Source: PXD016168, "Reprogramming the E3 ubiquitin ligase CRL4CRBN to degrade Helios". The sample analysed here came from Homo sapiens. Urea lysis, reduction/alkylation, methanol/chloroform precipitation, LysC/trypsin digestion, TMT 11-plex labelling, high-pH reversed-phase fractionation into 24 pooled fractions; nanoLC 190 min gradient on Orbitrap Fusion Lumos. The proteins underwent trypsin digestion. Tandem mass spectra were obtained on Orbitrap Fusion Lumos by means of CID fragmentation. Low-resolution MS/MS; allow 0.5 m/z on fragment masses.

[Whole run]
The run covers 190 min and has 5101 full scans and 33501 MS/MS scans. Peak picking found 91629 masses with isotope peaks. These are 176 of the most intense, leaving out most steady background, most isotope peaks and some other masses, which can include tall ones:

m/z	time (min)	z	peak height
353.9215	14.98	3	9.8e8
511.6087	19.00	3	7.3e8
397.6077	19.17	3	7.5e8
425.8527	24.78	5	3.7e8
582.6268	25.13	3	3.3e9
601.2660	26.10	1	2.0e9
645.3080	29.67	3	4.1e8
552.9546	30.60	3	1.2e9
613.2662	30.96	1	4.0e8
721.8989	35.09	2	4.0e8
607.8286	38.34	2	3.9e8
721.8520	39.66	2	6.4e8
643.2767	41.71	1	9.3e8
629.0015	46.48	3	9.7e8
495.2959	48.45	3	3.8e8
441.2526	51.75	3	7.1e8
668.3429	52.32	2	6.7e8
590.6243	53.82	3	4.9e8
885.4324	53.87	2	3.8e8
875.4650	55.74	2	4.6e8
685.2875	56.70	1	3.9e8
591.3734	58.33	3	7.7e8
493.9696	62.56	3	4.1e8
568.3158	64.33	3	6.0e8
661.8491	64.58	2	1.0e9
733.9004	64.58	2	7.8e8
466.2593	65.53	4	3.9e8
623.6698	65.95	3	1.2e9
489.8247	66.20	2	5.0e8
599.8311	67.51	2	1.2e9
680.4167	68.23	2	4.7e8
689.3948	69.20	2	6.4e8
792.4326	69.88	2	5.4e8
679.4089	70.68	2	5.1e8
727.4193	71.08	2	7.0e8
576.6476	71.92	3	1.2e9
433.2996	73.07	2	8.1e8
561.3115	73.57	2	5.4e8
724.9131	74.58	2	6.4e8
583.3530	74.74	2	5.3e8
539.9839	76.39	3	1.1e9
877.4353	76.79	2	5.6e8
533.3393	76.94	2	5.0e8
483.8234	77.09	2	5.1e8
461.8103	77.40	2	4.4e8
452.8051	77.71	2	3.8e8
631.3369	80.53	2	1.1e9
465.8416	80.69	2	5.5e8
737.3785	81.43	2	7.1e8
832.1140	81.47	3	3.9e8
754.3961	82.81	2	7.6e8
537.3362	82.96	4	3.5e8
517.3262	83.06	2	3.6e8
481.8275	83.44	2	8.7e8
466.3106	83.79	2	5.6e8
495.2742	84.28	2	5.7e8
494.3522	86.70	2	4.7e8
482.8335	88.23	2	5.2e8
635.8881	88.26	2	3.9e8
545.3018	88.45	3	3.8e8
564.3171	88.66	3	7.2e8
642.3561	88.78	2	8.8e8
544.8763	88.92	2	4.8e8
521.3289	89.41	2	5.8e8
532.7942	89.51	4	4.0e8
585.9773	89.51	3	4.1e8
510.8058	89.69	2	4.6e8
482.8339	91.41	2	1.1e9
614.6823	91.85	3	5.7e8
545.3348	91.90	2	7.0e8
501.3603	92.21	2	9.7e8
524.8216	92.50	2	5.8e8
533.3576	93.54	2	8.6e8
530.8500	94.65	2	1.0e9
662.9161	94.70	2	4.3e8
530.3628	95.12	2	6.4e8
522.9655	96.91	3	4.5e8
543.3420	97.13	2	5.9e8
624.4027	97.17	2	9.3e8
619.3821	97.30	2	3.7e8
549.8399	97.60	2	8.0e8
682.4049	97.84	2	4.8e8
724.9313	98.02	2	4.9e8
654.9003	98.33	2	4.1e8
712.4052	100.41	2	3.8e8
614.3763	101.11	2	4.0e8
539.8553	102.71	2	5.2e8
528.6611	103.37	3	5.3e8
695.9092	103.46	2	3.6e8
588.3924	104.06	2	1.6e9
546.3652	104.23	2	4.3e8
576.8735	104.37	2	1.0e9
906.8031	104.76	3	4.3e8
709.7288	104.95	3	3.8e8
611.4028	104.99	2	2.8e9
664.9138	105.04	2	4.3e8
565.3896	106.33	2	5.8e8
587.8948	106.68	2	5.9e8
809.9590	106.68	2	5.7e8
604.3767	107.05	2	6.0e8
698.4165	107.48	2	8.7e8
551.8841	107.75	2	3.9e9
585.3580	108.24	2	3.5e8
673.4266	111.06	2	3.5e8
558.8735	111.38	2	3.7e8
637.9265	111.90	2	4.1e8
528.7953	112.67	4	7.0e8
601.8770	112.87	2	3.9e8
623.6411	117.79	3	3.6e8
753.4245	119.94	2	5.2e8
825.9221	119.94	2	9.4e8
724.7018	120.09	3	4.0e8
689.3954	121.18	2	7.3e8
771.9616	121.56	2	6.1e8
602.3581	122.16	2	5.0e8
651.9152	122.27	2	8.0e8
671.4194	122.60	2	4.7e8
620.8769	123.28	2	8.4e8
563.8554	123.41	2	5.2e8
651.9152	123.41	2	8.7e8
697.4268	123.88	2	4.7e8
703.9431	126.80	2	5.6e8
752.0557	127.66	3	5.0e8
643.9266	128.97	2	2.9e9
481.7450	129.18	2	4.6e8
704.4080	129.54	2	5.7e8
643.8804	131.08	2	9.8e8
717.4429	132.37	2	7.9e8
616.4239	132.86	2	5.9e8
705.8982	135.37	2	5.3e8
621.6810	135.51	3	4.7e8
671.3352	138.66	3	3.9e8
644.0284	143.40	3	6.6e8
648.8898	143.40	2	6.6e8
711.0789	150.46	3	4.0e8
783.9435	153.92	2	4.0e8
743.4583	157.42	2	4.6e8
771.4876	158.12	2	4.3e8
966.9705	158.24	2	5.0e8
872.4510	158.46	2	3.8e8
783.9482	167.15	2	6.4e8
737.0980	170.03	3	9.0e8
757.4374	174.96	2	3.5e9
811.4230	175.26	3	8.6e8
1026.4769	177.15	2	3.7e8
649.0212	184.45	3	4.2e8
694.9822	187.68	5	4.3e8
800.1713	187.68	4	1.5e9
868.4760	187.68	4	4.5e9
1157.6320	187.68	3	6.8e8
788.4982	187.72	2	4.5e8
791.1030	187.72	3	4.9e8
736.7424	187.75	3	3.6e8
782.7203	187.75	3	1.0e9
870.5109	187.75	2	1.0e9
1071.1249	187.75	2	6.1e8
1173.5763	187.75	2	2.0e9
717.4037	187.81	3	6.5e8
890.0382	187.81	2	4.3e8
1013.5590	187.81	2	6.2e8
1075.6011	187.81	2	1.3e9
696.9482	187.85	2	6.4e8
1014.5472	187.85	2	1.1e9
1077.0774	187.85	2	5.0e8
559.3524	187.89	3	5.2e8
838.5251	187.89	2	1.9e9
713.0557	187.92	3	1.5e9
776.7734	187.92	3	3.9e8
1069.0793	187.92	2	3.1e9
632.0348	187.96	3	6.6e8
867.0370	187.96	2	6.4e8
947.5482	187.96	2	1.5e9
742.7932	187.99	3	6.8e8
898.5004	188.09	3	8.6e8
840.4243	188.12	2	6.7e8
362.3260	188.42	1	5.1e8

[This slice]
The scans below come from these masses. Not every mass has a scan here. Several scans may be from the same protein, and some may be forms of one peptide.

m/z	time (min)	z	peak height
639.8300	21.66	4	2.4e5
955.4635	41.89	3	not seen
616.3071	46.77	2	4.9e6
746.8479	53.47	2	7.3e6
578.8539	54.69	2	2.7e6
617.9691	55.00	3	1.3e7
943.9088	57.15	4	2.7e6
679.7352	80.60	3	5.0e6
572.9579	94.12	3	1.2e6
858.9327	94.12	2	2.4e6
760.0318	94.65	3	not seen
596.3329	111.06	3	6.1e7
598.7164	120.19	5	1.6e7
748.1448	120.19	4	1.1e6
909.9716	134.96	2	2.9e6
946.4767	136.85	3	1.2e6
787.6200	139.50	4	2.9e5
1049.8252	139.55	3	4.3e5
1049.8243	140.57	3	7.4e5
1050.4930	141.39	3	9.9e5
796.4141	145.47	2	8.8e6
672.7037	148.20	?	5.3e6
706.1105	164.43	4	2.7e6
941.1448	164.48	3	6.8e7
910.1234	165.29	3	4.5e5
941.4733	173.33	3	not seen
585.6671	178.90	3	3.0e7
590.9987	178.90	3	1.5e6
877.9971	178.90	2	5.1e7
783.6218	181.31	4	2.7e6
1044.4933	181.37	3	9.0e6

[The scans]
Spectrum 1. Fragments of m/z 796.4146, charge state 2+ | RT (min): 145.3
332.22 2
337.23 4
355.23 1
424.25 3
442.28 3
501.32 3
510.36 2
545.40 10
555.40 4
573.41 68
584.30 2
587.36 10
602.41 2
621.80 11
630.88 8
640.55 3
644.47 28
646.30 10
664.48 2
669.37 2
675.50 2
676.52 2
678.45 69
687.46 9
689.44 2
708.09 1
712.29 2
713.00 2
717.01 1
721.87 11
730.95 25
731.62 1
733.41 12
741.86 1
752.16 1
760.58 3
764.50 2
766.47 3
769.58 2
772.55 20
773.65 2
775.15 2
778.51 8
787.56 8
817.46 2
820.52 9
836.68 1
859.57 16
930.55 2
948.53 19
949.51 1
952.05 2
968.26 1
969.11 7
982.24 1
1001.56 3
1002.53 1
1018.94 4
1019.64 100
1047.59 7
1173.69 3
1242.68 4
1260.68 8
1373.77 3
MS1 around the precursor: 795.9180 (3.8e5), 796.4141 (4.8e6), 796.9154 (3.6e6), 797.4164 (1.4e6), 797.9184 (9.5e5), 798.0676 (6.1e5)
Best hit: [+229.1629]-DSLVQSC[+57.0215]PGSLSL
Reliability: 99%
Assigned peaks: 573.41 (y6), 733.41 (y7 +C[+57.0215]), 820.52 (y8 +S), 948.53 (y9 +Q), 1047.59 (y10 +V), 545.40 (b3 +[+229.1629]-DSL), 644.47 (b4 +V), 772.55 (b5 +Q), 859.57 (b6 +S), 1019.64 (b7 +C[+57.0215]), 1173.69 (b9 +PG), 1260.68 (b10 +S), 1373.77 (b11 +L), 555.40 (y6-18), 1001.56 (b7-18), 1242.68 (b10-18), 787.56 (p-18^2+), 773.65 (b5 iso1), 949.51 (y9 iso1)

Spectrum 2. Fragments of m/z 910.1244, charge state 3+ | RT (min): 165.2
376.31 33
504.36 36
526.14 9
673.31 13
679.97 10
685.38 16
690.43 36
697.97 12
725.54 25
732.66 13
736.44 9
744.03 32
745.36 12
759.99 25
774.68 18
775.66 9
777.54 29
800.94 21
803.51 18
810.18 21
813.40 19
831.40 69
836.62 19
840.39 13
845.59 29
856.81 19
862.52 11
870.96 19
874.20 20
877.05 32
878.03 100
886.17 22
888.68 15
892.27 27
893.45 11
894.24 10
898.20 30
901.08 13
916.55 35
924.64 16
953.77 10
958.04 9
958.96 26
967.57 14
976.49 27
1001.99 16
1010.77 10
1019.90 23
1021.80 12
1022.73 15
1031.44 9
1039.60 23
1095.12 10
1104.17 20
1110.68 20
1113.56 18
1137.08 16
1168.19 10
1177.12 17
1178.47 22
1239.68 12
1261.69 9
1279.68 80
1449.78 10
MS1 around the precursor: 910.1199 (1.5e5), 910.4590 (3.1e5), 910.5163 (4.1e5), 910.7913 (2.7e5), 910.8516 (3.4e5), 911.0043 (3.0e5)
Best hit: [+229.1629]-TQEGSAIDM[+15.9949]TPIEADFSWQK[+229.1629]
Reliability: 99%
Assigned peaks: 376.31 (y1 +K[+229.1629]), 504.36 (y2 +Q), 690.43 (y3 +W), 777.54 (y4 +S), 924.64 (y5 +F), 1039.60 (y6 +D), 1110.68 (y7 +A), 1239.68 (y8 +E), 1449.78 (y10 +PI), 725.54 (y10^2+), 803.51 (b6), 916.55 (b7 +I), 1031.44 (b8 +D), 1178.47 (b9 +M[+15.9949]), 1279.68 (b10 +T), 745.36 (b12^2+ +PI), 810.18 (b13^2+ +E), 845.59 (b14^2+ +A), 976.49 (b16^2+ +DF), 1177.12 (b19^2+ +SWQ), 898.20 (y13-18^2+), 1261.69 (b10-18), 679.97 (b11-18^2+), 736.44 (b12-18^2+), 800.94 (b13-18^2+), 836.62 (b14-18^2+), 967.57 (b16-18^2+), 1104.17 (b18-18^2+), 1168.19 (b19-18^2+)

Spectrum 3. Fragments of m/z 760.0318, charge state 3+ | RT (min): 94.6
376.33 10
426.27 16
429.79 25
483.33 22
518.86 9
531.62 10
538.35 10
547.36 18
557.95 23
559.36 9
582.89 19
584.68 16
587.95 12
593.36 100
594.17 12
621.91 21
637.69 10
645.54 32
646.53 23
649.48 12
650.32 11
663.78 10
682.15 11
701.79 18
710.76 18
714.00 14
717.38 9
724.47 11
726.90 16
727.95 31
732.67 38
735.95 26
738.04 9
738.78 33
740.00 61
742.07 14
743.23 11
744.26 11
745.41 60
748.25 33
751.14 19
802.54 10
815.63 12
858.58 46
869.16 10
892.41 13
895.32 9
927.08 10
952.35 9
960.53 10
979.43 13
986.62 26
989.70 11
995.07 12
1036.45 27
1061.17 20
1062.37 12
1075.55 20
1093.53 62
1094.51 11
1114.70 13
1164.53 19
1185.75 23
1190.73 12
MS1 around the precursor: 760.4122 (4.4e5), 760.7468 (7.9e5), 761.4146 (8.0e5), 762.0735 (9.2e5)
Best hit: [+229.1629]-TPMSVLQQAGGSM[+15.9949]M[+15.9949]DGPGPR
Reliability: 99%
Assigned peaks: 426.27 (y4), 483.33 (y5 +G), 745.41 (y7 +M[+15.9949]D), 892.41 (y8 +M[+15.9949]), 979.43 (y9 +S), 1036.45 (y10 +G), 518.86 (y10^2+), 1093.53 (y11 +G), 547.36 (y11^2+), 1164.53 (y12 +A), 582.89 (y12^2+), 559.36 (b3 +[+229.1629]-TPM), 858.58 (b6 +SVL), 986.62 (b7 +Q), 1114.70 (b8 +Q), 1185.75 (b9 +A), 593.36 (b9^2+), 621.91 (b10^2+ +G), 927.08 (b16^2+), 995.07 (b18-18^2+), 1094.51 (y11 iso1)

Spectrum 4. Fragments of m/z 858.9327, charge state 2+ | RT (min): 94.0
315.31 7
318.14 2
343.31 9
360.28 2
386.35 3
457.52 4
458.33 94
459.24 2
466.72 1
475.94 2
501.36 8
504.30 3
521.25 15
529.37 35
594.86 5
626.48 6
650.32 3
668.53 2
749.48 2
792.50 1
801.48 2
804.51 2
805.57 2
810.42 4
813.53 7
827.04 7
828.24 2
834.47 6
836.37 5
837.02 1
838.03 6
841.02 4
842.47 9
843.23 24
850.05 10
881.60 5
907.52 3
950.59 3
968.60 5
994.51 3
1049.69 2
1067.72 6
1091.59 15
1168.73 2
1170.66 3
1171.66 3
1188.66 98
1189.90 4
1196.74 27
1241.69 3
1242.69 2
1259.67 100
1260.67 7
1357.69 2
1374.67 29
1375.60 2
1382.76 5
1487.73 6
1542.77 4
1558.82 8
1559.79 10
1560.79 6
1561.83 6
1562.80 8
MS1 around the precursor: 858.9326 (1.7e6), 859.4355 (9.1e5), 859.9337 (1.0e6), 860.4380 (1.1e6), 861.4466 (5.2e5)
Best hit: [+229.1629]-IDAPPSASVEWC[+57.0215]R
Reliability: 99%
Assigned peaks: 521.25 (y3 +WC[+57.0215]R), 650.32 (y4 +E), 749.48 (y5 +V), 836.37 (y6 +S), 907.52 (y7 +A), 994.51 (y8 +S), 1091.59 (y9 +P), 1188.66 (y10 +P), 594.86 (y10^2+), 1259.67 (y11 +A), 1374.67 (y12 +D), 343.31 (b1 +[+229.1629]-I), 458.33 (b2 +D), 529.37 (b3 +A), 626.48 (b4 +P), 810.42 (b6 +PS), 881.60 (b7 +A), 968.60 (b8 +S), 1067.72 (b9 +V), 1196.74 (b10 +E), 1382.76 (b11 +W), 1542.77 (b12 +C[+57.0215]), 504.30 (y3-17), 1170.66 (y10-18), 1241.69 (y11-18), 1357.69 (y12-17), 792.50 (b6-18), 950.59 (b8-18), 1049.69 (b9-18), 315.31 (a1), 501.36 (a3), 850.05 (p-18^2+), 459.24 (b2 iso1), 1260.67 (y11 iso1), 1375.60 (y12 iso1)

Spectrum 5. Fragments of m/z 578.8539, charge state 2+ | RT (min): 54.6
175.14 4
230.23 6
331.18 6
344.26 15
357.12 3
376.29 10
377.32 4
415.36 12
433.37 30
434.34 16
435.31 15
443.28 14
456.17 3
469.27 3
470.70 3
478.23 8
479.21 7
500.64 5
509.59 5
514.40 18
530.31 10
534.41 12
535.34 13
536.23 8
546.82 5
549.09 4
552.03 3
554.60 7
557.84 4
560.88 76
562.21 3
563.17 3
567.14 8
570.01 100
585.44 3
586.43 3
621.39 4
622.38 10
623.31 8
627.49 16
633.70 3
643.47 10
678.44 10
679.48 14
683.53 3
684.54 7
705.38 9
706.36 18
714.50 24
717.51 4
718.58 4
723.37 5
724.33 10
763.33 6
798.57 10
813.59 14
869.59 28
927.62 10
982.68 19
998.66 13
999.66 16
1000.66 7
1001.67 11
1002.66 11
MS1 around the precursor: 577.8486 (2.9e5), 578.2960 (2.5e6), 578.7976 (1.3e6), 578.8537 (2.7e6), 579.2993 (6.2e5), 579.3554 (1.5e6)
Best hit: [+229.1629]-NVALGNAIR
Reliability: 99%
Assigned peaks: 175.14 (y1 +R), 530.31 (y5), 643.47 (y6 +L), 714.50 (y7 +A), 813.59 (y8 +V), 344.26 (b1 +[+229.1629]-N), 443.28 (b2 +V), 514.40 (b3 +A), 627.49 (b4 +L), 684.54 (b5 +G), 798.57 (b6 +N), 869.59 (b7 +A), 982.68 (b8 +I), 415.36 (a2), 570.01 (p-18^2+)

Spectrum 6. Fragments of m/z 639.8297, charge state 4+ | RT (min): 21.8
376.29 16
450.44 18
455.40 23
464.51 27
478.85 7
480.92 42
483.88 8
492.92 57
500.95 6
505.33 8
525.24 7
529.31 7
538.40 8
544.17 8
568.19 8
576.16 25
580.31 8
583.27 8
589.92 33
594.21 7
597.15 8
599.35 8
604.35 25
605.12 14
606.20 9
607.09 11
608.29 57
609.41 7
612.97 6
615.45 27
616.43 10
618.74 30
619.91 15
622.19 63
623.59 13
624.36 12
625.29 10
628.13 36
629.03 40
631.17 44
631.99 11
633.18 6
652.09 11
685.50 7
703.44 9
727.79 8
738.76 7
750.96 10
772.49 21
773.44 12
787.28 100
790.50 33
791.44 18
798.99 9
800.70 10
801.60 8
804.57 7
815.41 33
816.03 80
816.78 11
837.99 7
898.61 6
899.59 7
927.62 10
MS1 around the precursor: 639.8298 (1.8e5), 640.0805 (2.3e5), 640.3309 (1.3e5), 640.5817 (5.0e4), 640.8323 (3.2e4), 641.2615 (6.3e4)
Best hit: [+229.1629]-EAVSSSHGPSDPTDRAEVEK[+229.1629]
Reliability: 99%
Assigned peaks: 376.29 (y1 +K[+229.1629]), 505.33 (y2 +E), 604.35 (y3 +V), 804.57 (y5 +AE), 480.92 (y6^2+ +R), 787.28 (y12^2+), 815.41 (y13^2+ +G), 589.92 (y14^3+ +H), 529.31 (b3 +[+229.1629]-EAV), 703.44 (b5 +SS), 790.50 (b6 +S), 464.51 (b7^2+ +H), 798.99 (b14^2+), 772.49 (b6-18), 492.92 (b8^2+ or y11^3+), 927.62 (y15^2+ or b7), 773.44 (b6-18 iso1), 791.44 (b6 iso1)

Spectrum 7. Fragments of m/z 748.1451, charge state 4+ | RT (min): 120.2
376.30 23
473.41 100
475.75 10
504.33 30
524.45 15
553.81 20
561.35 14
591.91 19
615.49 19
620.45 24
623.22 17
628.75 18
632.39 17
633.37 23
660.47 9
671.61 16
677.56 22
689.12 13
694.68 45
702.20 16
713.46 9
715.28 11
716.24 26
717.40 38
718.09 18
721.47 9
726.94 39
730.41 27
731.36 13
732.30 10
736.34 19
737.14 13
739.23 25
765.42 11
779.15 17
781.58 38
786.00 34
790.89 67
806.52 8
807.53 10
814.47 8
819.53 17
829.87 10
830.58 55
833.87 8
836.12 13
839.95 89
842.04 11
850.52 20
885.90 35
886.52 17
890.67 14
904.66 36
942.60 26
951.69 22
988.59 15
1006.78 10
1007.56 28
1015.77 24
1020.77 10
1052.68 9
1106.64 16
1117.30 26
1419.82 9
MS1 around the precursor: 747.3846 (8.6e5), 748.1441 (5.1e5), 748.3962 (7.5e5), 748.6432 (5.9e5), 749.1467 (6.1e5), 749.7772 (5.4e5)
Best hit: [+229.1629]-SNAIFGMGVLAEHGGHPAQEHFPK[+229.1629]
Reliability: 99%
Assigned peaks: 376.30 (y1 +K[+229.1629]), 473.41 (y2 +P), 620.45 (y3 +F), 886.52 (y5 +EH), 591.91 (y8^2+ +PAQ), 660.47 (y9^2+ +H), 689.12 (y10^2+ +G), 717.40 (y11^2+ +G), 786.00 (y12^2+ +H), 524.45 (y12^3+), 850.52 (y13^2+ +E), 885.90 (y14^2+ +A), 942.60 (y15^2+ +L), 1020.77 (y17^2+ +GV), 830.58 (y21^3+), 615.49 (b4), 819.53 (b6 +FG), 1007.56 (b8 +MG), 1106.64 (b9 +V), 1419.82 (b12 +LAE), 779.15 (b13^2+ +H), 807.53 (b14^2+ +G), 836.12 (b15^2+ +G), 904.66 (b16^2+ +H), 988.59 (b18^2+ +PA), 1052.68 (b19^2+ +Q), 1117.30 (b20^2+ +E), 790.89 (b21^3+ +H), 839.95 (b22^3+ +F)

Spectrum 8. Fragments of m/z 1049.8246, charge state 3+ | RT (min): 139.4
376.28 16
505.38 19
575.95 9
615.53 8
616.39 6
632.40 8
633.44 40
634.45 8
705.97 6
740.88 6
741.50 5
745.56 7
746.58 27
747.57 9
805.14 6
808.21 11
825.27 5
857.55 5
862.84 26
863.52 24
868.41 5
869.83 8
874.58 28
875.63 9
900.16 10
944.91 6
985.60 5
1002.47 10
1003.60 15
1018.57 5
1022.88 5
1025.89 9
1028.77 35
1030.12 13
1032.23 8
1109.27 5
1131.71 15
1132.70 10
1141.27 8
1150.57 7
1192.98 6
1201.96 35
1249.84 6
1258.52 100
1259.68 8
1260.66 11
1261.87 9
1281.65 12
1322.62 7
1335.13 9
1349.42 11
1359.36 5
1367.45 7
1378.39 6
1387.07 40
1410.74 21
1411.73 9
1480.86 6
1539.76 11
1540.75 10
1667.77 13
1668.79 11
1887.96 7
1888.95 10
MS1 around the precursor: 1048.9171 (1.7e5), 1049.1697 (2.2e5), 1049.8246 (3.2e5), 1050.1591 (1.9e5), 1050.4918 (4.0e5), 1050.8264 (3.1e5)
Best hit: [+229.1629]-C[+57.0215]LELEEM[+15.9949]MEEQGYEEQQIQEK[+229.1629]
Reliability: 90%
Alternative assignments: [+229.1629]-C[+57.0215]LELEEMM[+15.9949]EEQGYEEQQIQEK[+229.1629], probability 5%
Localization is not certain.
Assigned peaks under the best match: 376.28 (y1 +K[+229.1629]), 505.38 (y2 +E), 633.44 (y3 +Q), 746.58 (y4 +I), 874.58 (y5 +Q), 1131.71 (y7 +EQ), 1260.66 (y8 +E), 1480.86 (y10 +GY), 740.88 (y10^2+), 805.14 (y11^2+ +Q), 869.83 (y12^2+ +E), 632.40 (b3 +[+229.1629]-C[+57.0215]LE), 745.56 (b4 +L), 1003.60 (b6 +EE), 1150.57 (b7 +M[+15.9949]), 575.95 (b7^2+), 1281.65 (b8 +M), 1410.74 (b9 +E), 705.97 (b9^2+), 1539.76 (b10 +E), 1667.77 (b11 +Q), 862.84 (b12^2+ +G), 1887.96 (b13 +Y), 1387.07 (b20^2+), 615.53 (y3-18), 857.55 (y5-17), 1201.96 (y17^2+ or b17^2+), 1258.52 (y18^2+ or b18^2+), 634.45 (y3 iso1), 747.57 (y4 iso1), 875.63 (y5 iso1), 1132.70 (y7 iso1), 1411.73 (b9 iso1), 1540.75 (b10 iso1), 1668.79 (b11 iso1), 1888.95 (b13 iso1)

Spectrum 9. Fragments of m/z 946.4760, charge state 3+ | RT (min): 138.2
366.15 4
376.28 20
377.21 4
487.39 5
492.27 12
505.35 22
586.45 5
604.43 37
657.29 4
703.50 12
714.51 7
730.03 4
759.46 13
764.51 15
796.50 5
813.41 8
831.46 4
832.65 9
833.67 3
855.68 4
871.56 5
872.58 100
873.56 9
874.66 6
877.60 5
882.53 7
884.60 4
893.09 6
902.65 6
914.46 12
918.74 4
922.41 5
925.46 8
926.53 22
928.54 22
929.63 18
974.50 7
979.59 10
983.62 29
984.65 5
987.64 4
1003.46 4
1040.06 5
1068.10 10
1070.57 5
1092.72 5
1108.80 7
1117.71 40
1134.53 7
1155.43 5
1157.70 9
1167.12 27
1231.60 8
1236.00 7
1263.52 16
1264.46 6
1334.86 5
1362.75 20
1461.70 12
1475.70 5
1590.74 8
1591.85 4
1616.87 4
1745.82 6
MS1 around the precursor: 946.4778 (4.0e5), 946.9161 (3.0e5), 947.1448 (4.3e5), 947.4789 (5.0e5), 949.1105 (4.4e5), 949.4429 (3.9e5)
Best hit: [+229.1629]-EQNSALPTSSQDEELM[+15.9949]EVVEK[+229.1629]
Reliability: 99%
Assigned peaks: 376.28 (y1 +K[+229.1629]), 505.35 (y2 +E), 604.43 (y3 +V), 703.50 (y4 +V), 979.59 (y6 +M[+15.9949]E), 1092.72 (y7 +L), 884.60 (y13^2+), 983.62 (y15^2+ +PT), 1040.06 (y16^2+ +L), 759.46 (b5), 872.58 (b6 +L), 1070.57 (b8 +PT), 1157.70 (b9 +S), 1616.87 (b13), 1745.82 (b14 +E), 1003.46 (b16^2+ +LM[+15.9949]), 1068.10 (b17^2+ +E), 1117.71 (b18^2+ +V), 586.45 (y3-18), 974.50 (y15-18^2+), 832.65 (y5 or y12-17^2+), 1167.12 (b19^2+ or y19-18^2+), 377.21 (y1 iso1)

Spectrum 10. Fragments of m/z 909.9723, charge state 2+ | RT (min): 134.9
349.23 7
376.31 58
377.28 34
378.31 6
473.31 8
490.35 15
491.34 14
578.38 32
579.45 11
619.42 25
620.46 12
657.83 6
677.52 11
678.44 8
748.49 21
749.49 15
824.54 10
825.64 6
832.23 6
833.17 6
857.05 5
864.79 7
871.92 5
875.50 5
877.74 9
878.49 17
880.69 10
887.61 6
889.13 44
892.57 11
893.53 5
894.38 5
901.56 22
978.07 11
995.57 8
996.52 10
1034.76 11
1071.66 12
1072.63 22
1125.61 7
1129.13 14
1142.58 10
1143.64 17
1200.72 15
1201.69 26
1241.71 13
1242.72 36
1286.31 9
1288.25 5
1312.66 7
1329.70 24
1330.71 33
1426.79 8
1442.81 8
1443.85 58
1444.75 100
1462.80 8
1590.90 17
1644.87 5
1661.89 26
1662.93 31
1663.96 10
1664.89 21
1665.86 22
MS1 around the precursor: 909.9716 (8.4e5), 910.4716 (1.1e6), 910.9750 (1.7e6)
Best hit: [+229.1629]-FIEEC[+57.0215]SFVSDK[+229.1629]
Reliability: 99%
Assigned peaks: 376.31 (y1 +K[+229.1629]), 491.34 (y2 +D), 578.38 (y3 +S), 677.52 (y4 +V), 824.54 (y5 +F), 1071.66 (y7 +C[+57.0215]S), 1200.72 (y8 +E), 1329.70 (y9 +E), 1442.81 (y10 +I), 490.35 (b2 +[+229.1629]-FI), 619.42 (b3 +E), 748.49 (b4 +E), 995.57 (b6 +C[+57.0215]S), 1142.58 (b7 +F), 1241.71 (b8 +V), 1443.85 (b10 +SD), 1312.66 (y9-17), 1125.61 (b7-17), 349.23 (a1), 579.45 (y3 iso1), 620.46 (b3 iso1), 825.64 (y5 iso1)

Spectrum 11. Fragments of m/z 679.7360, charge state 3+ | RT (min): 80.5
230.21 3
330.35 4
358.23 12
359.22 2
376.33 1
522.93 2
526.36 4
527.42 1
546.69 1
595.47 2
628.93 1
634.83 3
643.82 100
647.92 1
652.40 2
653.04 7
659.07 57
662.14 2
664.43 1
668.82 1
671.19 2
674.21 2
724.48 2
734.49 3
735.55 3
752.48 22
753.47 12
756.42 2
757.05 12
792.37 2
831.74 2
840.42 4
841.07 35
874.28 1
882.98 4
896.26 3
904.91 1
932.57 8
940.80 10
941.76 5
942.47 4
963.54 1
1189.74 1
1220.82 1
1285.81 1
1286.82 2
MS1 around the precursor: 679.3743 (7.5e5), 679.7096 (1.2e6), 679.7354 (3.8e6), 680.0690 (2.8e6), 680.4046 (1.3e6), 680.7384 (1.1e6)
Best hit: [+229.1629]-QPAPEPPK[+229.1629]PYSLVR
Reliability: 99%
Assigned peaks: 643.82 (y9^2+), 840.42 (y13^2+), 358.23 (b1 +[+229.1629]-Q), 526.36 (b3 +PA), 752.48 (b5 +PE), 652.40 (b8^2+ +PPK[+229.1629]), 735.55 (b5-17), 1286.82 (b8-17), 330.35 (a1), 724.48 (a5), 359.22 (b1 iso1), 527.42 (b3 iso1), 753.47 (b5 iso1)

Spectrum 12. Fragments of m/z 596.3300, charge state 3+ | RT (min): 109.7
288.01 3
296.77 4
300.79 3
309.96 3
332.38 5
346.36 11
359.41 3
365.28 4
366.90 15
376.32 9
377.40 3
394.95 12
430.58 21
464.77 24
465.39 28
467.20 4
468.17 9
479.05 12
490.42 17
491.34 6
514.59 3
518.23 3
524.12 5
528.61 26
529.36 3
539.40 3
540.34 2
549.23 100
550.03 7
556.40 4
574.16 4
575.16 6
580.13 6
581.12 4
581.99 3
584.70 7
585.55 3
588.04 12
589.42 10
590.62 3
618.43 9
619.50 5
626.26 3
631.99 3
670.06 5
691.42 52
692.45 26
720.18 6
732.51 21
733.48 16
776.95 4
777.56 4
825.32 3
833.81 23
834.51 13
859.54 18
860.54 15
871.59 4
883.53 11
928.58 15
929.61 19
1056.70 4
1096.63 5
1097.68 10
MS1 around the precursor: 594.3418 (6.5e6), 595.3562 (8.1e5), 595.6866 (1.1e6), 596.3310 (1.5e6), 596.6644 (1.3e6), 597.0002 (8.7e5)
Best hit: [+229.1629]-M[+15.9949]SQVPAPVPLM[+15.9949]SLR
Reliability: 90%
Assigned peaks: 732.51 (y6), 366.90 (y6^2+), 928.58 (y8 +PV), 464.77 (y8^2+), 1096.63 (y10 +PA), 549.23 (y10^2+), 691.42 (b4), 346.36 (b4^2+), 394.95 (b5^2+ +P), 859.54 (b6 +A), 479.05 (b7^2+ +P), 528.61 (b8^2+ +V), 618.43 (y5-17), 589.42 (y11-18^2+), 692.45 (b4 iso1)

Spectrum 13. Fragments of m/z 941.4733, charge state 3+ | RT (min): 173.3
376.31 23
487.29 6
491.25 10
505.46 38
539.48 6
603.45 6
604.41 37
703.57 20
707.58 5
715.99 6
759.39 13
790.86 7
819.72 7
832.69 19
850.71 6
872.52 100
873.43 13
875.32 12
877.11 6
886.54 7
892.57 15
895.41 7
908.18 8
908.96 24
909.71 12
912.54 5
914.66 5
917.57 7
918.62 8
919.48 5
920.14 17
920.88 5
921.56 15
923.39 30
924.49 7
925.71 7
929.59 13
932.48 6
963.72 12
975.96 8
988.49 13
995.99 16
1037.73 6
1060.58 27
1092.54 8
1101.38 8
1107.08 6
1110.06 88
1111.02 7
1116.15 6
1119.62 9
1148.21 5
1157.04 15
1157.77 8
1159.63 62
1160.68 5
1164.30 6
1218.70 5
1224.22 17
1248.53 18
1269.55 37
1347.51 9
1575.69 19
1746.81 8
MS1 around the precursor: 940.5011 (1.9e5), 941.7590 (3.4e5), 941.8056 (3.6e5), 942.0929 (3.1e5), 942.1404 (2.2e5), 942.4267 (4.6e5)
Against scan 9, the neutral mass is about 15.01 Da lighter. The peaks in common include scan 9's b5, b6, b9, y1, y2, y3 and y4. Shifted by that mass, divided by the ion's charge: scan 9's b16^2+ to 995.99, b17^2+ to 1060.58, b18^2+ to 1110.06, y13^2+ to 877.11, y15^2+ to 975.96.
Best hit: [+229.1629]-EQNSALPTSSQ[+0.9840]DEELMEVVEK[+229.1629]
Reliability: 90%
Assigned peaks: 376.31 (y1 +K[+229.1629]), 505.46 (y2 +E), 604.41 (y3 +V), 703.57 (y4 +V), 832.69 (y5 +E), 963.72 (y6 +M), 603.45 (y8^2+ +EL), 877.11 (y13^2+), 975.96 (y15^2+ +PT), 759.39 (b5), 872.52 (b6 +L), 1157.77 (b9 +PTS), 1746.81 (b14), 995.99 (b16^2+ +LM), 1060.58 (b17^2+ +E), 1110.06 (b18^2+ +V), 1159.63 (b19^2+ +V), 918.62 (y14-18^2+), 921.56 (b15-18^2+), 1101.38 (b18-18^2+), 873.43 (b6 iso1)

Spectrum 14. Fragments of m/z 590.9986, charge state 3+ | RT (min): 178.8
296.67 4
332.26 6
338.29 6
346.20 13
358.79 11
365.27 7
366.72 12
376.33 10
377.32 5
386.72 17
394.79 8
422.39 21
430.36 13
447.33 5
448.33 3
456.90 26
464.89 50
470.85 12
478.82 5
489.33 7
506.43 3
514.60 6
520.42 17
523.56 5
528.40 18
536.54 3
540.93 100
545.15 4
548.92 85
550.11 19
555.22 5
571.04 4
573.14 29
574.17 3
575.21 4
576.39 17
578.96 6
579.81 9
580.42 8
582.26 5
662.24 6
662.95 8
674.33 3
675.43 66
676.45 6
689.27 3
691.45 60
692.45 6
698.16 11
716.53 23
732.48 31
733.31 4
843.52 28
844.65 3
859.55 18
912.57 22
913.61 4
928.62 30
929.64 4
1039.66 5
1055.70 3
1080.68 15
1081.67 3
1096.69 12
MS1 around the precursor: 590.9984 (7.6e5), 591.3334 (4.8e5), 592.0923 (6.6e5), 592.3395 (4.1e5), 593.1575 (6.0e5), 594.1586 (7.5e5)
Relative to scan 12, the neutral mass is about 15.99 Da lighter. The peaks in common include scan 12's b4, b5^2+, b6, b7^2+ and b8^2+. Shifted by that mass, divided by the ion's charge: scan 12's y6 to 716.53, y6^2+ to 358.79, y8 to 912.57, y8^2+ to 456.90, y10 to 1080.68.
Best hit: [+229.1629]-M[+15.9949]SQVPAPVPLMSLR
Reliability: 80%
Alternative assignments: [+229.1629]-MSQVPAPVPLM[+15.9949]SLR, probability 10%
Localization is not certain.
Assigned peaks under the best match: 506.43 (y4), 716.53 (y6 +PL), 358.79 (y6^2+), 912.57 (y8 +PV), 456.90 (y8^2+), 1080.68 (y10 +PA), 540.93 (y10^2+), 698.16 (y13^2+ +SQV), 691.45 (b4), 394.79 (b5^2+ +P), 859.55 (b6 +A), 430.36 (b6^2+), 478.82 (b7^2+ +P), 1055.70 (b8 +V), 528.40 (b8^2+), 489.33 (y4-17), 692.45 (b4 iso1), 913.61 (y8 iso1), 1081.67 (y10 iso1)

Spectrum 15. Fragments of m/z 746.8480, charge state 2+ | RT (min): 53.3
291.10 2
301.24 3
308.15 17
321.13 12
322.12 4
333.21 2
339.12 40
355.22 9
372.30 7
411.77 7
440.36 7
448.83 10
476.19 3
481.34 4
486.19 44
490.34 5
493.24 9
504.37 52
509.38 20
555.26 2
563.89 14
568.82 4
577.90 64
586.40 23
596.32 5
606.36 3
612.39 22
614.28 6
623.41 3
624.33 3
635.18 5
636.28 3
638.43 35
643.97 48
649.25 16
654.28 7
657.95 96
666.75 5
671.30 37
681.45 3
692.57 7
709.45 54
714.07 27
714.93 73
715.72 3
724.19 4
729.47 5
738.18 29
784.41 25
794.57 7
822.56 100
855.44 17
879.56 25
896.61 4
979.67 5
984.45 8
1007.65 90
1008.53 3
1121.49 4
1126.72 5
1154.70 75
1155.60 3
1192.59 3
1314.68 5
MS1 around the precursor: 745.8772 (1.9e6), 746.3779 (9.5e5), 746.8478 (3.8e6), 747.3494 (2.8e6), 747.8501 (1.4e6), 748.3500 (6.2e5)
Best hit: [+229.1629]-AAHEALGQFC[+57.0215]C[+57.0215]
Reliability: 99%
Assigned peaks: 339.12 (y2 +C[+57.0215]C[+57.0215]), 486.19 (y3 +F), 614.28 (y4 +Q), 671.30 (y5 +G), 784.41 (y6 +L), 855.44 (y7 +A), 984.45 (y8 +E), 1121.49 (y9 +H), 1192.59 (y10 +A), 301.24 (b1 +[+229.1629]-A), 372.30 (b2 +A), 509.38 (b3 +H), 638.43 (b4 +E), 709.45 (b5 +A), 822.56 (b6 +L), 879.56 (b7 +G), 1007.65 (b8 +Q), 504.37 (b8^2+), 1154.70 (b9 +F), 577.90 (b9^2+), 1314.68 (b10 +C[+57.0215]), 657.95 (b10^2+), 321.13 (y2-18), 596.32 (y4-18), 654.28 (y5-17), 481.34 (a3), 681.45 (a5), 794.57 (a6), 979.67 (a8), 1126.72 (a9), 355.22 (b5^2+ or b2-17), 738.18 (p-18^2+), 1008.53 (b8 iso1), 1155.60 (b9 iso1)

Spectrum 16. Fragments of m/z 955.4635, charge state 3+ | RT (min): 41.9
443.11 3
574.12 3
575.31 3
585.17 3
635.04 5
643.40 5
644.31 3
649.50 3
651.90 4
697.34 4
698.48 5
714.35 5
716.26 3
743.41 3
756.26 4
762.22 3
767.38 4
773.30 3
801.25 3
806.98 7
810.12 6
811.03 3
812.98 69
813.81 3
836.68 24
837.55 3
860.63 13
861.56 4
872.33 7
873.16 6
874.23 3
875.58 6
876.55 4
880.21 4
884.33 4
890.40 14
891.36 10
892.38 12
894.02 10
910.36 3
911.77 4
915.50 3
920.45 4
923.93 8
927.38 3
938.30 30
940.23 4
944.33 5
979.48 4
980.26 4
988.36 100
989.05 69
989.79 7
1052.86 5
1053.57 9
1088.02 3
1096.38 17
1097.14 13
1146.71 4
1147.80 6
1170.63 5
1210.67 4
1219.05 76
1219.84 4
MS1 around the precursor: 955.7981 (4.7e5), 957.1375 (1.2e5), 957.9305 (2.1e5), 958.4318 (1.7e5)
Best hit: GEGDAPFSEPGTTSTQRPSSPETATK[+229.1629]
Reliability: 90%
Assigned peaks: 649.50 (y4), 875.58 (y6 +PE), 1146.71 (y9 +PSS), 810.12 (y13^2+), 860.63 (y14^2+ +T), 988.36 (y17^2+ +PGT), 1096.38 (y19^2+ +SE), 890.40 (b9), 872.33 (b9-18)

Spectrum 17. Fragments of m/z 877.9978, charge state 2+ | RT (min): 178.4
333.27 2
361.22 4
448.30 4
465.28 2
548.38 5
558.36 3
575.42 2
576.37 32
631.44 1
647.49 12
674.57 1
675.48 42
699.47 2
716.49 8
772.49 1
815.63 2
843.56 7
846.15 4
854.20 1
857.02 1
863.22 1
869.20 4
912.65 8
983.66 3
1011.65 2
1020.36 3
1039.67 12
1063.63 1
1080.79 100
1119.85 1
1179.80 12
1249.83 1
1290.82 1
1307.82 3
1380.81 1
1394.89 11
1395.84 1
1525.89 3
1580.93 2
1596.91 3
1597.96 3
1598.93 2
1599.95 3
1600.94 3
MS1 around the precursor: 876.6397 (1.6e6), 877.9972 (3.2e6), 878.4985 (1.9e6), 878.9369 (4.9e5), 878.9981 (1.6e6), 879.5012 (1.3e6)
Best hit: [+229.1629]-MSQVPAPVPLMSLR
Reliability: 99%
Assigned peaks: 716.49 (y6), 983.66 (y9 +APV), 1080.79 (y10 +P), 1179.80 (y11 +V), 1307.82 (y12 +Q), 1394.89 (y13 +S), 361.22 (b1 +[+229.1629]-M), 448.30 (b2 +S), 576.37 (b3 +Q), 675.48 (b4 +V), 772.49 (b5 +P), 843.56 (b6 +A), 1039.67 (b8 +PV), 1249.83 (b10 +PL), 1380.81 (b11 +M), 1580.93 (b13 +SL), 699.47 (y6-17), 558.36 (b3-18), 333.27 (a1), 548.38 (a3), 647.49 (a4), 869.20 (p-18^2+), 1395.84 (y13 iso1)

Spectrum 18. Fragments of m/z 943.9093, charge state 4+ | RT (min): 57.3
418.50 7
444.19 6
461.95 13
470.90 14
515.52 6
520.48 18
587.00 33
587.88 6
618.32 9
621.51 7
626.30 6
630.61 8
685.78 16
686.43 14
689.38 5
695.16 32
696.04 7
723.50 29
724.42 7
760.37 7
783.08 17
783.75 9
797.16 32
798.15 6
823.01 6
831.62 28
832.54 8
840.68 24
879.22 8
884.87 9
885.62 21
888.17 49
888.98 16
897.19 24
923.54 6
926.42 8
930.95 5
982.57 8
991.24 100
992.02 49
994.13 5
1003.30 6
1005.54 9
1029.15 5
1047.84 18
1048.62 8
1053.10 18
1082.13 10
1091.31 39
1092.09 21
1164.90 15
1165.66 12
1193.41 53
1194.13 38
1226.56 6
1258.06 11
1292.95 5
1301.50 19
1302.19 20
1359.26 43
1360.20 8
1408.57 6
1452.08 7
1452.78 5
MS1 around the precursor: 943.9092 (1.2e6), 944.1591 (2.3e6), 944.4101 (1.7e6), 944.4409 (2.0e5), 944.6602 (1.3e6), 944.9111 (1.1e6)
Best hit: [+229.1629]-DSGHGSTSVDSEGFSIPDTGSHC[+57.0215]SSEYAASSPGDR
Reliability: 99%
Assigned peaks: 444.19 (y4), 618.32 (y6 +SS), 689.38 (y7 +A), 760.37 (y8 +A), 923.54 (y9 +Y), 1226.56 (y12 +SSE), 884.87 (y17^2+), 991.24 (y19^2+ +PD), 1047.84 (y20^2+ +I), 1091.31 (y21^2+ +S), 1164.90 (y22^2+ +F), 1193.41 (y23^2+ +G), 1301.50 (y25^2+ +SE), 626.30 (b4), 587.00 (b10^2+), 630.61 (b11^2+ +S), 695.16 (b12^2+ +E), 723.50 (b13^2+ +G), 797.16 (b14^2+ +F), 840.68 (b15^2+ +S), 897.19 (b16^2+ +I), 1003.30 (b18^2+ +PD), 1194.13 (b22^2+), 994.13 (b18-18^2+), 1082.13 (b20^2+ or y21-18^2+)

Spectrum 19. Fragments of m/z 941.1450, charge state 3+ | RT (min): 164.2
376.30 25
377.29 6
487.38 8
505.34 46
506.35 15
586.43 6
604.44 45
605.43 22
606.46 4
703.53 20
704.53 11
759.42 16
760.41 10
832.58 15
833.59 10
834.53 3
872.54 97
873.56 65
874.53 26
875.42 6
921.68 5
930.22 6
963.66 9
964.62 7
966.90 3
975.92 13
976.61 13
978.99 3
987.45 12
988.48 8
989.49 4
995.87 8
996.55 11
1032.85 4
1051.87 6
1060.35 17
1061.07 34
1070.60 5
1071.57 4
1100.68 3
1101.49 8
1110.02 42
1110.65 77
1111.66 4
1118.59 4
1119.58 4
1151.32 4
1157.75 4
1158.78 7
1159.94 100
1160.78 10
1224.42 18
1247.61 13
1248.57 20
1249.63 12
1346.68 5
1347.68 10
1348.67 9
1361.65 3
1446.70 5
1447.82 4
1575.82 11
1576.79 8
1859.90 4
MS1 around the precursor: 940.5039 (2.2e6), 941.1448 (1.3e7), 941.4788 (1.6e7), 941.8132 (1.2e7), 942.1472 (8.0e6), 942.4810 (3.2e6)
Relative to scan 13, the neutral mass is about 0.98 Da lighter. Shared peaks include scan 13's b18^2+, y1, y2, y3, y4, y5, y6 and y15^2+.
Best hit: [+229.1629]-EQNSALPTSSQDEELMEVVEK[+229.1629]
Reliability: 99%
Assigned peaks: 376.30 (y1 +K[+229.1629]), 505.34 (y2 +E), 604.44 (y3 +V), 703.53 (y4 +V), 832.58 (y5 +E), 963.66 (y6 +M), 975.92 (y15^2+), 1110.65 (y18^2+ +SAL), 759.42 (b5), 872.54 (b6 +L), 1070.60 (b8 +PT), 1157.75 (b9 +S), 930.22 (b15^2+), 1060.35 (b17^2+ +ME), 1110.02 (b18^2+ +V), 586.43 (y3-18), 1100.68 (b18-18^2+), 487.38 (b2 or y2-18), 377.29 (y1 iso1), 506.35 (y2 iso1), 605.43 (y3 iso1), 704.53 (y4 iso1), 760.41 (b5 iso1)

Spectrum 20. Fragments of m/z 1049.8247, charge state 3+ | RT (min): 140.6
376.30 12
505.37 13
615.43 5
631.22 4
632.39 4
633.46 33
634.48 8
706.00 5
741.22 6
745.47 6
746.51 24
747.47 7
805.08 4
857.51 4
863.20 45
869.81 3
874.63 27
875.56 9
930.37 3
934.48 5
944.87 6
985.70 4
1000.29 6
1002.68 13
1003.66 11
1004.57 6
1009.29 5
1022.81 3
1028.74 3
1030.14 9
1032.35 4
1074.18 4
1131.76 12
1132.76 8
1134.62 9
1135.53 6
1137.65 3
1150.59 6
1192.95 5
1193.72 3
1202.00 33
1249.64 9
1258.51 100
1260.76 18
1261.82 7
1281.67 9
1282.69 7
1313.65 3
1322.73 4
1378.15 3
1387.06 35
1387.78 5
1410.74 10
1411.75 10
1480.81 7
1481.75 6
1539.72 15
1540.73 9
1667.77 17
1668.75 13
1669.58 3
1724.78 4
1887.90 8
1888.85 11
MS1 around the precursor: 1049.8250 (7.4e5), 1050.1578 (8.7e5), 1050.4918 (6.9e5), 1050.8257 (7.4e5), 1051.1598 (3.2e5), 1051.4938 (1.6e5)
Same precursor as scan 8. The peaks in common include that scan's y4, y5, y7, y8, y10, y10^2+, y11^2+ and y12^2+.
Best hit: [+229.1629]-C[+57.0215]LELEEM[+15.9949]MEEQGYEEQQIQEK[+229.1629]
Reliability: 65%
Alternative assignments: [+229.1629]-C[+57.0215]LELEEMM[+15.9949]EEQGYEEQQIQEK[+229.1629], probability 30%
Localization is not certain.
Assigned peaks under the best match: 376.30 (y1 +K[+229.1629]), 505.37 (y2 +E), 633.46 (y3 +Q), 746.51 (y4 +I), 874.63 (y5 +Q), 1002.68 (y6 +Q), 1131.76 (y7 +E), 1260.76 (y8 +E), 1480.81 (y10 +GY), 741.22 (y10^2+), 805.08 (y11^2+ +Q), 869.81 (y12^2+ +E), 632.39 (b3 +[+229.1629]-C[+57.0215]LE), 745.47 (b4 +L), 1150.59 (b7 +EEM[+15.9949]), 1281.67 (b8 +M), 1410.74 (b9 +E), 1539.72 (b10 +E), 1667.77 (b11 +Q), 1724.78 (b12 +G), 863.20 (b12^2+), 1887.90 (b13 +Y), 1009.29 (b14^2+ +E), 1387.06 (b20^2+), 1202.00 (y17^2+ or b17^2+), 1258.51 (b18^2+ or y18^2+), 634.48 (y3 iso1), 747.47 (y4 iso1), 875.56 (y5 iso1), 1132.76 (y7 iso1), 1261.82 (y8 iso1), 1282.69 (b8 iso1), 1411.75 (b9 iso1), 1481.75 (y10 iso1), 1540.73 (b10 iso1), 1668.75 (b11 iso1), 1888.85 (b13 iso1)

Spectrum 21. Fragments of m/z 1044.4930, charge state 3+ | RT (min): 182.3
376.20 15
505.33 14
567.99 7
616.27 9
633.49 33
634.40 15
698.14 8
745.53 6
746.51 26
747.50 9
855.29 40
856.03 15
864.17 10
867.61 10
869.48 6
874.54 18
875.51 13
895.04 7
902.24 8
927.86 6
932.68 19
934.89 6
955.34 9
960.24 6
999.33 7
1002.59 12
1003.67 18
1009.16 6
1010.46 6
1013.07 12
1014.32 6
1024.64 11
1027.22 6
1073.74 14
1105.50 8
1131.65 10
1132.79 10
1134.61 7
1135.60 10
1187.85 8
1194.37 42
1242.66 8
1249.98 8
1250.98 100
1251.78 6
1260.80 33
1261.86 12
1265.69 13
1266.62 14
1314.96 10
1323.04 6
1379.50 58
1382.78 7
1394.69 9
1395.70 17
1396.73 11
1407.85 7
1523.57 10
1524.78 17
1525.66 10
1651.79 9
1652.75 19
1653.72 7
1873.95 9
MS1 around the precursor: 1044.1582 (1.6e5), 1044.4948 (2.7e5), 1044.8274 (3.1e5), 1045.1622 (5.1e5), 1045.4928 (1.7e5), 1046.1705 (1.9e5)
Compared with scan 8, the neutral mass is about 15.99 Da lighter. Recurring here: scan 8's b6, y1, y2, y3, y4, y7, y8 and y12^2+. Moved by the same mass, divided by the ion's charge: that scan's b7 to 1134.61, b7^2+ to 567.99, b8 to 1265.69, b9 to 1394.69, b9^2+ to 698.14.
Best hit: [+229.1629]-C[+57.0215]LELEEMMEEQGYEEQQIQEK[+229.1629]
Reliability: 99%
Assigned peaks: 376.20 (y1 +K[+229.1629]), 505.33 (y2 +E), 633.49 (y3 +Q), 746.51 (y4 +I), 1002.59 (y6 +QQ), 1131.65 (y7 +E), 1260.80 (y8 +E), 869.48 (y12^2+), 1194.37 (y17^2+), 1250.98 (y18^2+ +L), 1314.96 (y19^2+ +E), 745.53 (b4), 1003.67 (b6 +EE), 1134.61 (b7 +M), 567.99 (b7^2+), 1265.69 (b8 +M), 1394.69 (b9 +E), 698.14 (b9^2+), 1523.57 (b10 +E), 1651.79 (b11 +Q), 855.29 (b12^2+ +G), 1249.98 (b18^2+), 616.27 (y3-17), 1242.66 (y8-18), 874.54 (y5 or b5), 634.40 (y3 iso1), 747.50 (y4 iso1), 1261.86 (y8 iso1)

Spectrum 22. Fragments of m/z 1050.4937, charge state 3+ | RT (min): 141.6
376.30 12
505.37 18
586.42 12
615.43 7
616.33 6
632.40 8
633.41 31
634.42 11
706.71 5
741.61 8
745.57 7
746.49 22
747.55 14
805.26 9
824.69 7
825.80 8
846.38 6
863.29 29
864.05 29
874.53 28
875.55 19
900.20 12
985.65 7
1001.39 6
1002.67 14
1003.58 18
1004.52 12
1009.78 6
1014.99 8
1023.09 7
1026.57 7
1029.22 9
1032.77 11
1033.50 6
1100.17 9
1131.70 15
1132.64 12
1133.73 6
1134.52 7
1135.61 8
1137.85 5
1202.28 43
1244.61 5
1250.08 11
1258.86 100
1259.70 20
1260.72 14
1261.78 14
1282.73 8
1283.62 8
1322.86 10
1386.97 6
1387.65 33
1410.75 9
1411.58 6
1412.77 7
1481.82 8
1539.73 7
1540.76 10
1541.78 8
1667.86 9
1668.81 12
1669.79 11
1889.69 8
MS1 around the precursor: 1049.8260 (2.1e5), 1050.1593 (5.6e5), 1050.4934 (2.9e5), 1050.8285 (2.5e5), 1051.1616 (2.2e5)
Best hit: [+229.1629]-C[+57.0215]LELEEMM[+15.9949]EEQGYEEQQIQEK[+229.1629] with an M+2 precursor
Reliability: 70%
Alternative assignments: [+229.1629]-C[+57.0215]LELEEM[+15.9949]MEEQGYEEQQIQEK[+229.1629] with an M+2 precursor, probability 25%
Localization is not certain.
Assigned peaks under the best match: 376.30 (y1 +K[+229.1629]), 505.37 (y2 +E), 633.41 (y3 +Q), 746.49 (y4 +I), 1002.67 (y6 +QQ), 1131.70 (y7 +E), 1260.72 (y8 +E), 805.26 (y11^2+ +QGY), 1202.28 (y17^2+), 1258.86 (y18^2+ +L), 632.40 (b3 +[+229.1629]-C[+57.0215]LE), 745.57 (b4 +L), 1003.58 (b6 +EE), 1134.52 (b7 +M), 1410.75 (b9 +M[+15.9949]E), 1539.73 (b10 +E), 1667.86 (b11 +Q), 863.29 (b12^2+ +G), 615.43 (y3-18), 874.53 (y5 or b5), 634.42 (y3 iso1), 747.55 (y4 iso1), 1004.52 (b6 iso1), 1132.64 (y7 iso1), 1261.78 (y8 iso1), 1411.58 (b9 iso1)

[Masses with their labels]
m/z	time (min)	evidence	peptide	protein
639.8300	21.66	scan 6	[+229.1629]-EAVSSSHGPSDPTDRAEVEK[+229.1629]	PMS2
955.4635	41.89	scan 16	GEGDAPFSEPGTTSTQRPSSPETATK[+229.1629]	SRRM2
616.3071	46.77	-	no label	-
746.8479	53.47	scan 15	[+229.1629]-AAHEALGQFC[+57.0215]C[+57.0215]	IPO4
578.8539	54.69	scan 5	[+229.1629]-NVALGNAIR	IPO4
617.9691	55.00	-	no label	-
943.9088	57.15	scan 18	[+229.1629]-DSGHGSTSVDSEGFSIPDTGSHC[+57.0215]SSEYAASSPGDR	PMS2
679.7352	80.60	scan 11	[+229.1629]-QPAPEPPK[+229.1629]PYSLVR	SRRM2
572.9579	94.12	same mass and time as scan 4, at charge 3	[+229.1629]-IDAPPSASVEWC[+57.0215]R	DENND4C
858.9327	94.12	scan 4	[+229.1629]-IDAPPSASVEWC[+57.0215]R	DENND4C
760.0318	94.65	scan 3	[+229.1629]-TPMSVLQQAGGSM[+15.9949]M[+15.9949]DGPGPR	SRRM2
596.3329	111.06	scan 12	[+229.1629]-M[+15.9949]SQVPAPVPLM[+15.9949]SLR	SRRM2
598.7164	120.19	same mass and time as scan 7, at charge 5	[+229.1629]-SNAIFGMGVLAEHGGHPAQEHFPK[+229.1629]	IPO4
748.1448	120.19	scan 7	[+229.1629]-SNAIFGMGVLAEHGGHPAQEHFPK[+229.1629]	IPO4
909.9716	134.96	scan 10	[+229.1629]-FIEEC[+57.0215]SFVSDK[+229.1629]	DENND4C (or a close relative)
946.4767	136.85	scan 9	[+229.1629]-EQNSALPTSSQDEELM[+15.9949]EVVEK[+229.1629]	SRRM2
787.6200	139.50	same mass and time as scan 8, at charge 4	[+229.1629]-C[+57.0215]LELEEM[+15.9949]MEEQGYEEQQIQEK[+229.1629] (site uncertain)	SRRM2
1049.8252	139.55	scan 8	[+229.1629]-C[+57.0215]LELEEM[+15.9949]MEEQGYEEQQIQEK[+229.1629] (site uncertain)	SRRM2
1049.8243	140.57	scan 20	[+229.1629]-C[+57.0215]LELEEM[+15.9949]MEEQGYEEQQIQEK[+229.1629] (site uncertain)	SRRM2
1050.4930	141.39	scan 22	[+229.1629]-C[+57.0215]LELEEMM[+15.9949]EEQGYEEQQIQEK[+229.1629] with an M+2 precursor (site uncertain)	SRRM2
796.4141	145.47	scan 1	[+229.1629]-DSLVQSC[+57.0215]PGSLSL	SRRM2
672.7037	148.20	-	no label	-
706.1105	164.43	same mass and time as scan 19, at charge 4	[+229.1629]-EQNSALPTSSQDEELMEVVEK[+229.1629]	SRRM2
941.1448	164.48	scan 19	[+229.1629]-EQNSALPTSSQDEELMEVVEK[+229.1629]	SRRM2
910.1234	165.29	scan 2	[+229.1629]-TQEGSAIDM[+15.9949]TPIEADFSWQK[+229.1629]	DENND4C
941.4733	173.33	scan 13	[+229.1629]-EQNSALPTSSQ[+0.9840]DEELMEVVEK[+229.1629]	SRRM2
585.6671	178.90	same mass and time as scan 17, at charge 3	[+229.1629]-MSQVPAPVPLMSLR	SRRM2
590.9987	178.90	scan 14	[+229.1629]-M[+15.9949]SQVPAPVPLMSLR (site uncertain)	SRRM2
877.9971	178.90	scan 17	[+229.1629]-MSQVPAPVPLMSLR	SRRM2
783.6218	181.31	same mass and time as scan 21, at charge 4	[+229.1629]-C[+57.0215]LELEEMMEEQGYEEQQIQEK[+229.1629]	SRRM2
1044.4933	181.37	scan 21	[+229.1629]-C[+57.0215]LELEEMMEEQGYEEQQIQEK[+229.1629]	SRRM2

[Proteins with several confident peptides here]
- Scans 1, 3, 8, 9, 11, 12, 13, 14, 16, 17, 19, 20, 21 and 22: 7 peptides of Serine/arginine repetitive matrix protein 2 (SRRM2, Q9UQ35). These scans cover residues 70-90, 162-175, 304-329, 1023-1035, 1224-1244, 2144-2163 and 2208-2221 of its 2752 residues.
- Scans 2, 4 and 10: 3 peptides of DENN domain-containing protein 4C (DENND4C, Q5VZ89). These scans cover residues 534-553, 628-638 and 1889-1901 of its 1909 residues. 1 of the peptides could also come from a close relative.
- Scans 5, 7 and 15: 3 peptides of Importin-4 (IPO4, Q8TEX9). These scans cover residues 256-264, 716-726 and 917-940 of its 1081 residues.
- Scans 6 and 18: 2 peptides of Mismatch repair endonuclease PMS2 (PMS2, P54278). These scans cover residues 473-527 of its 862 residues.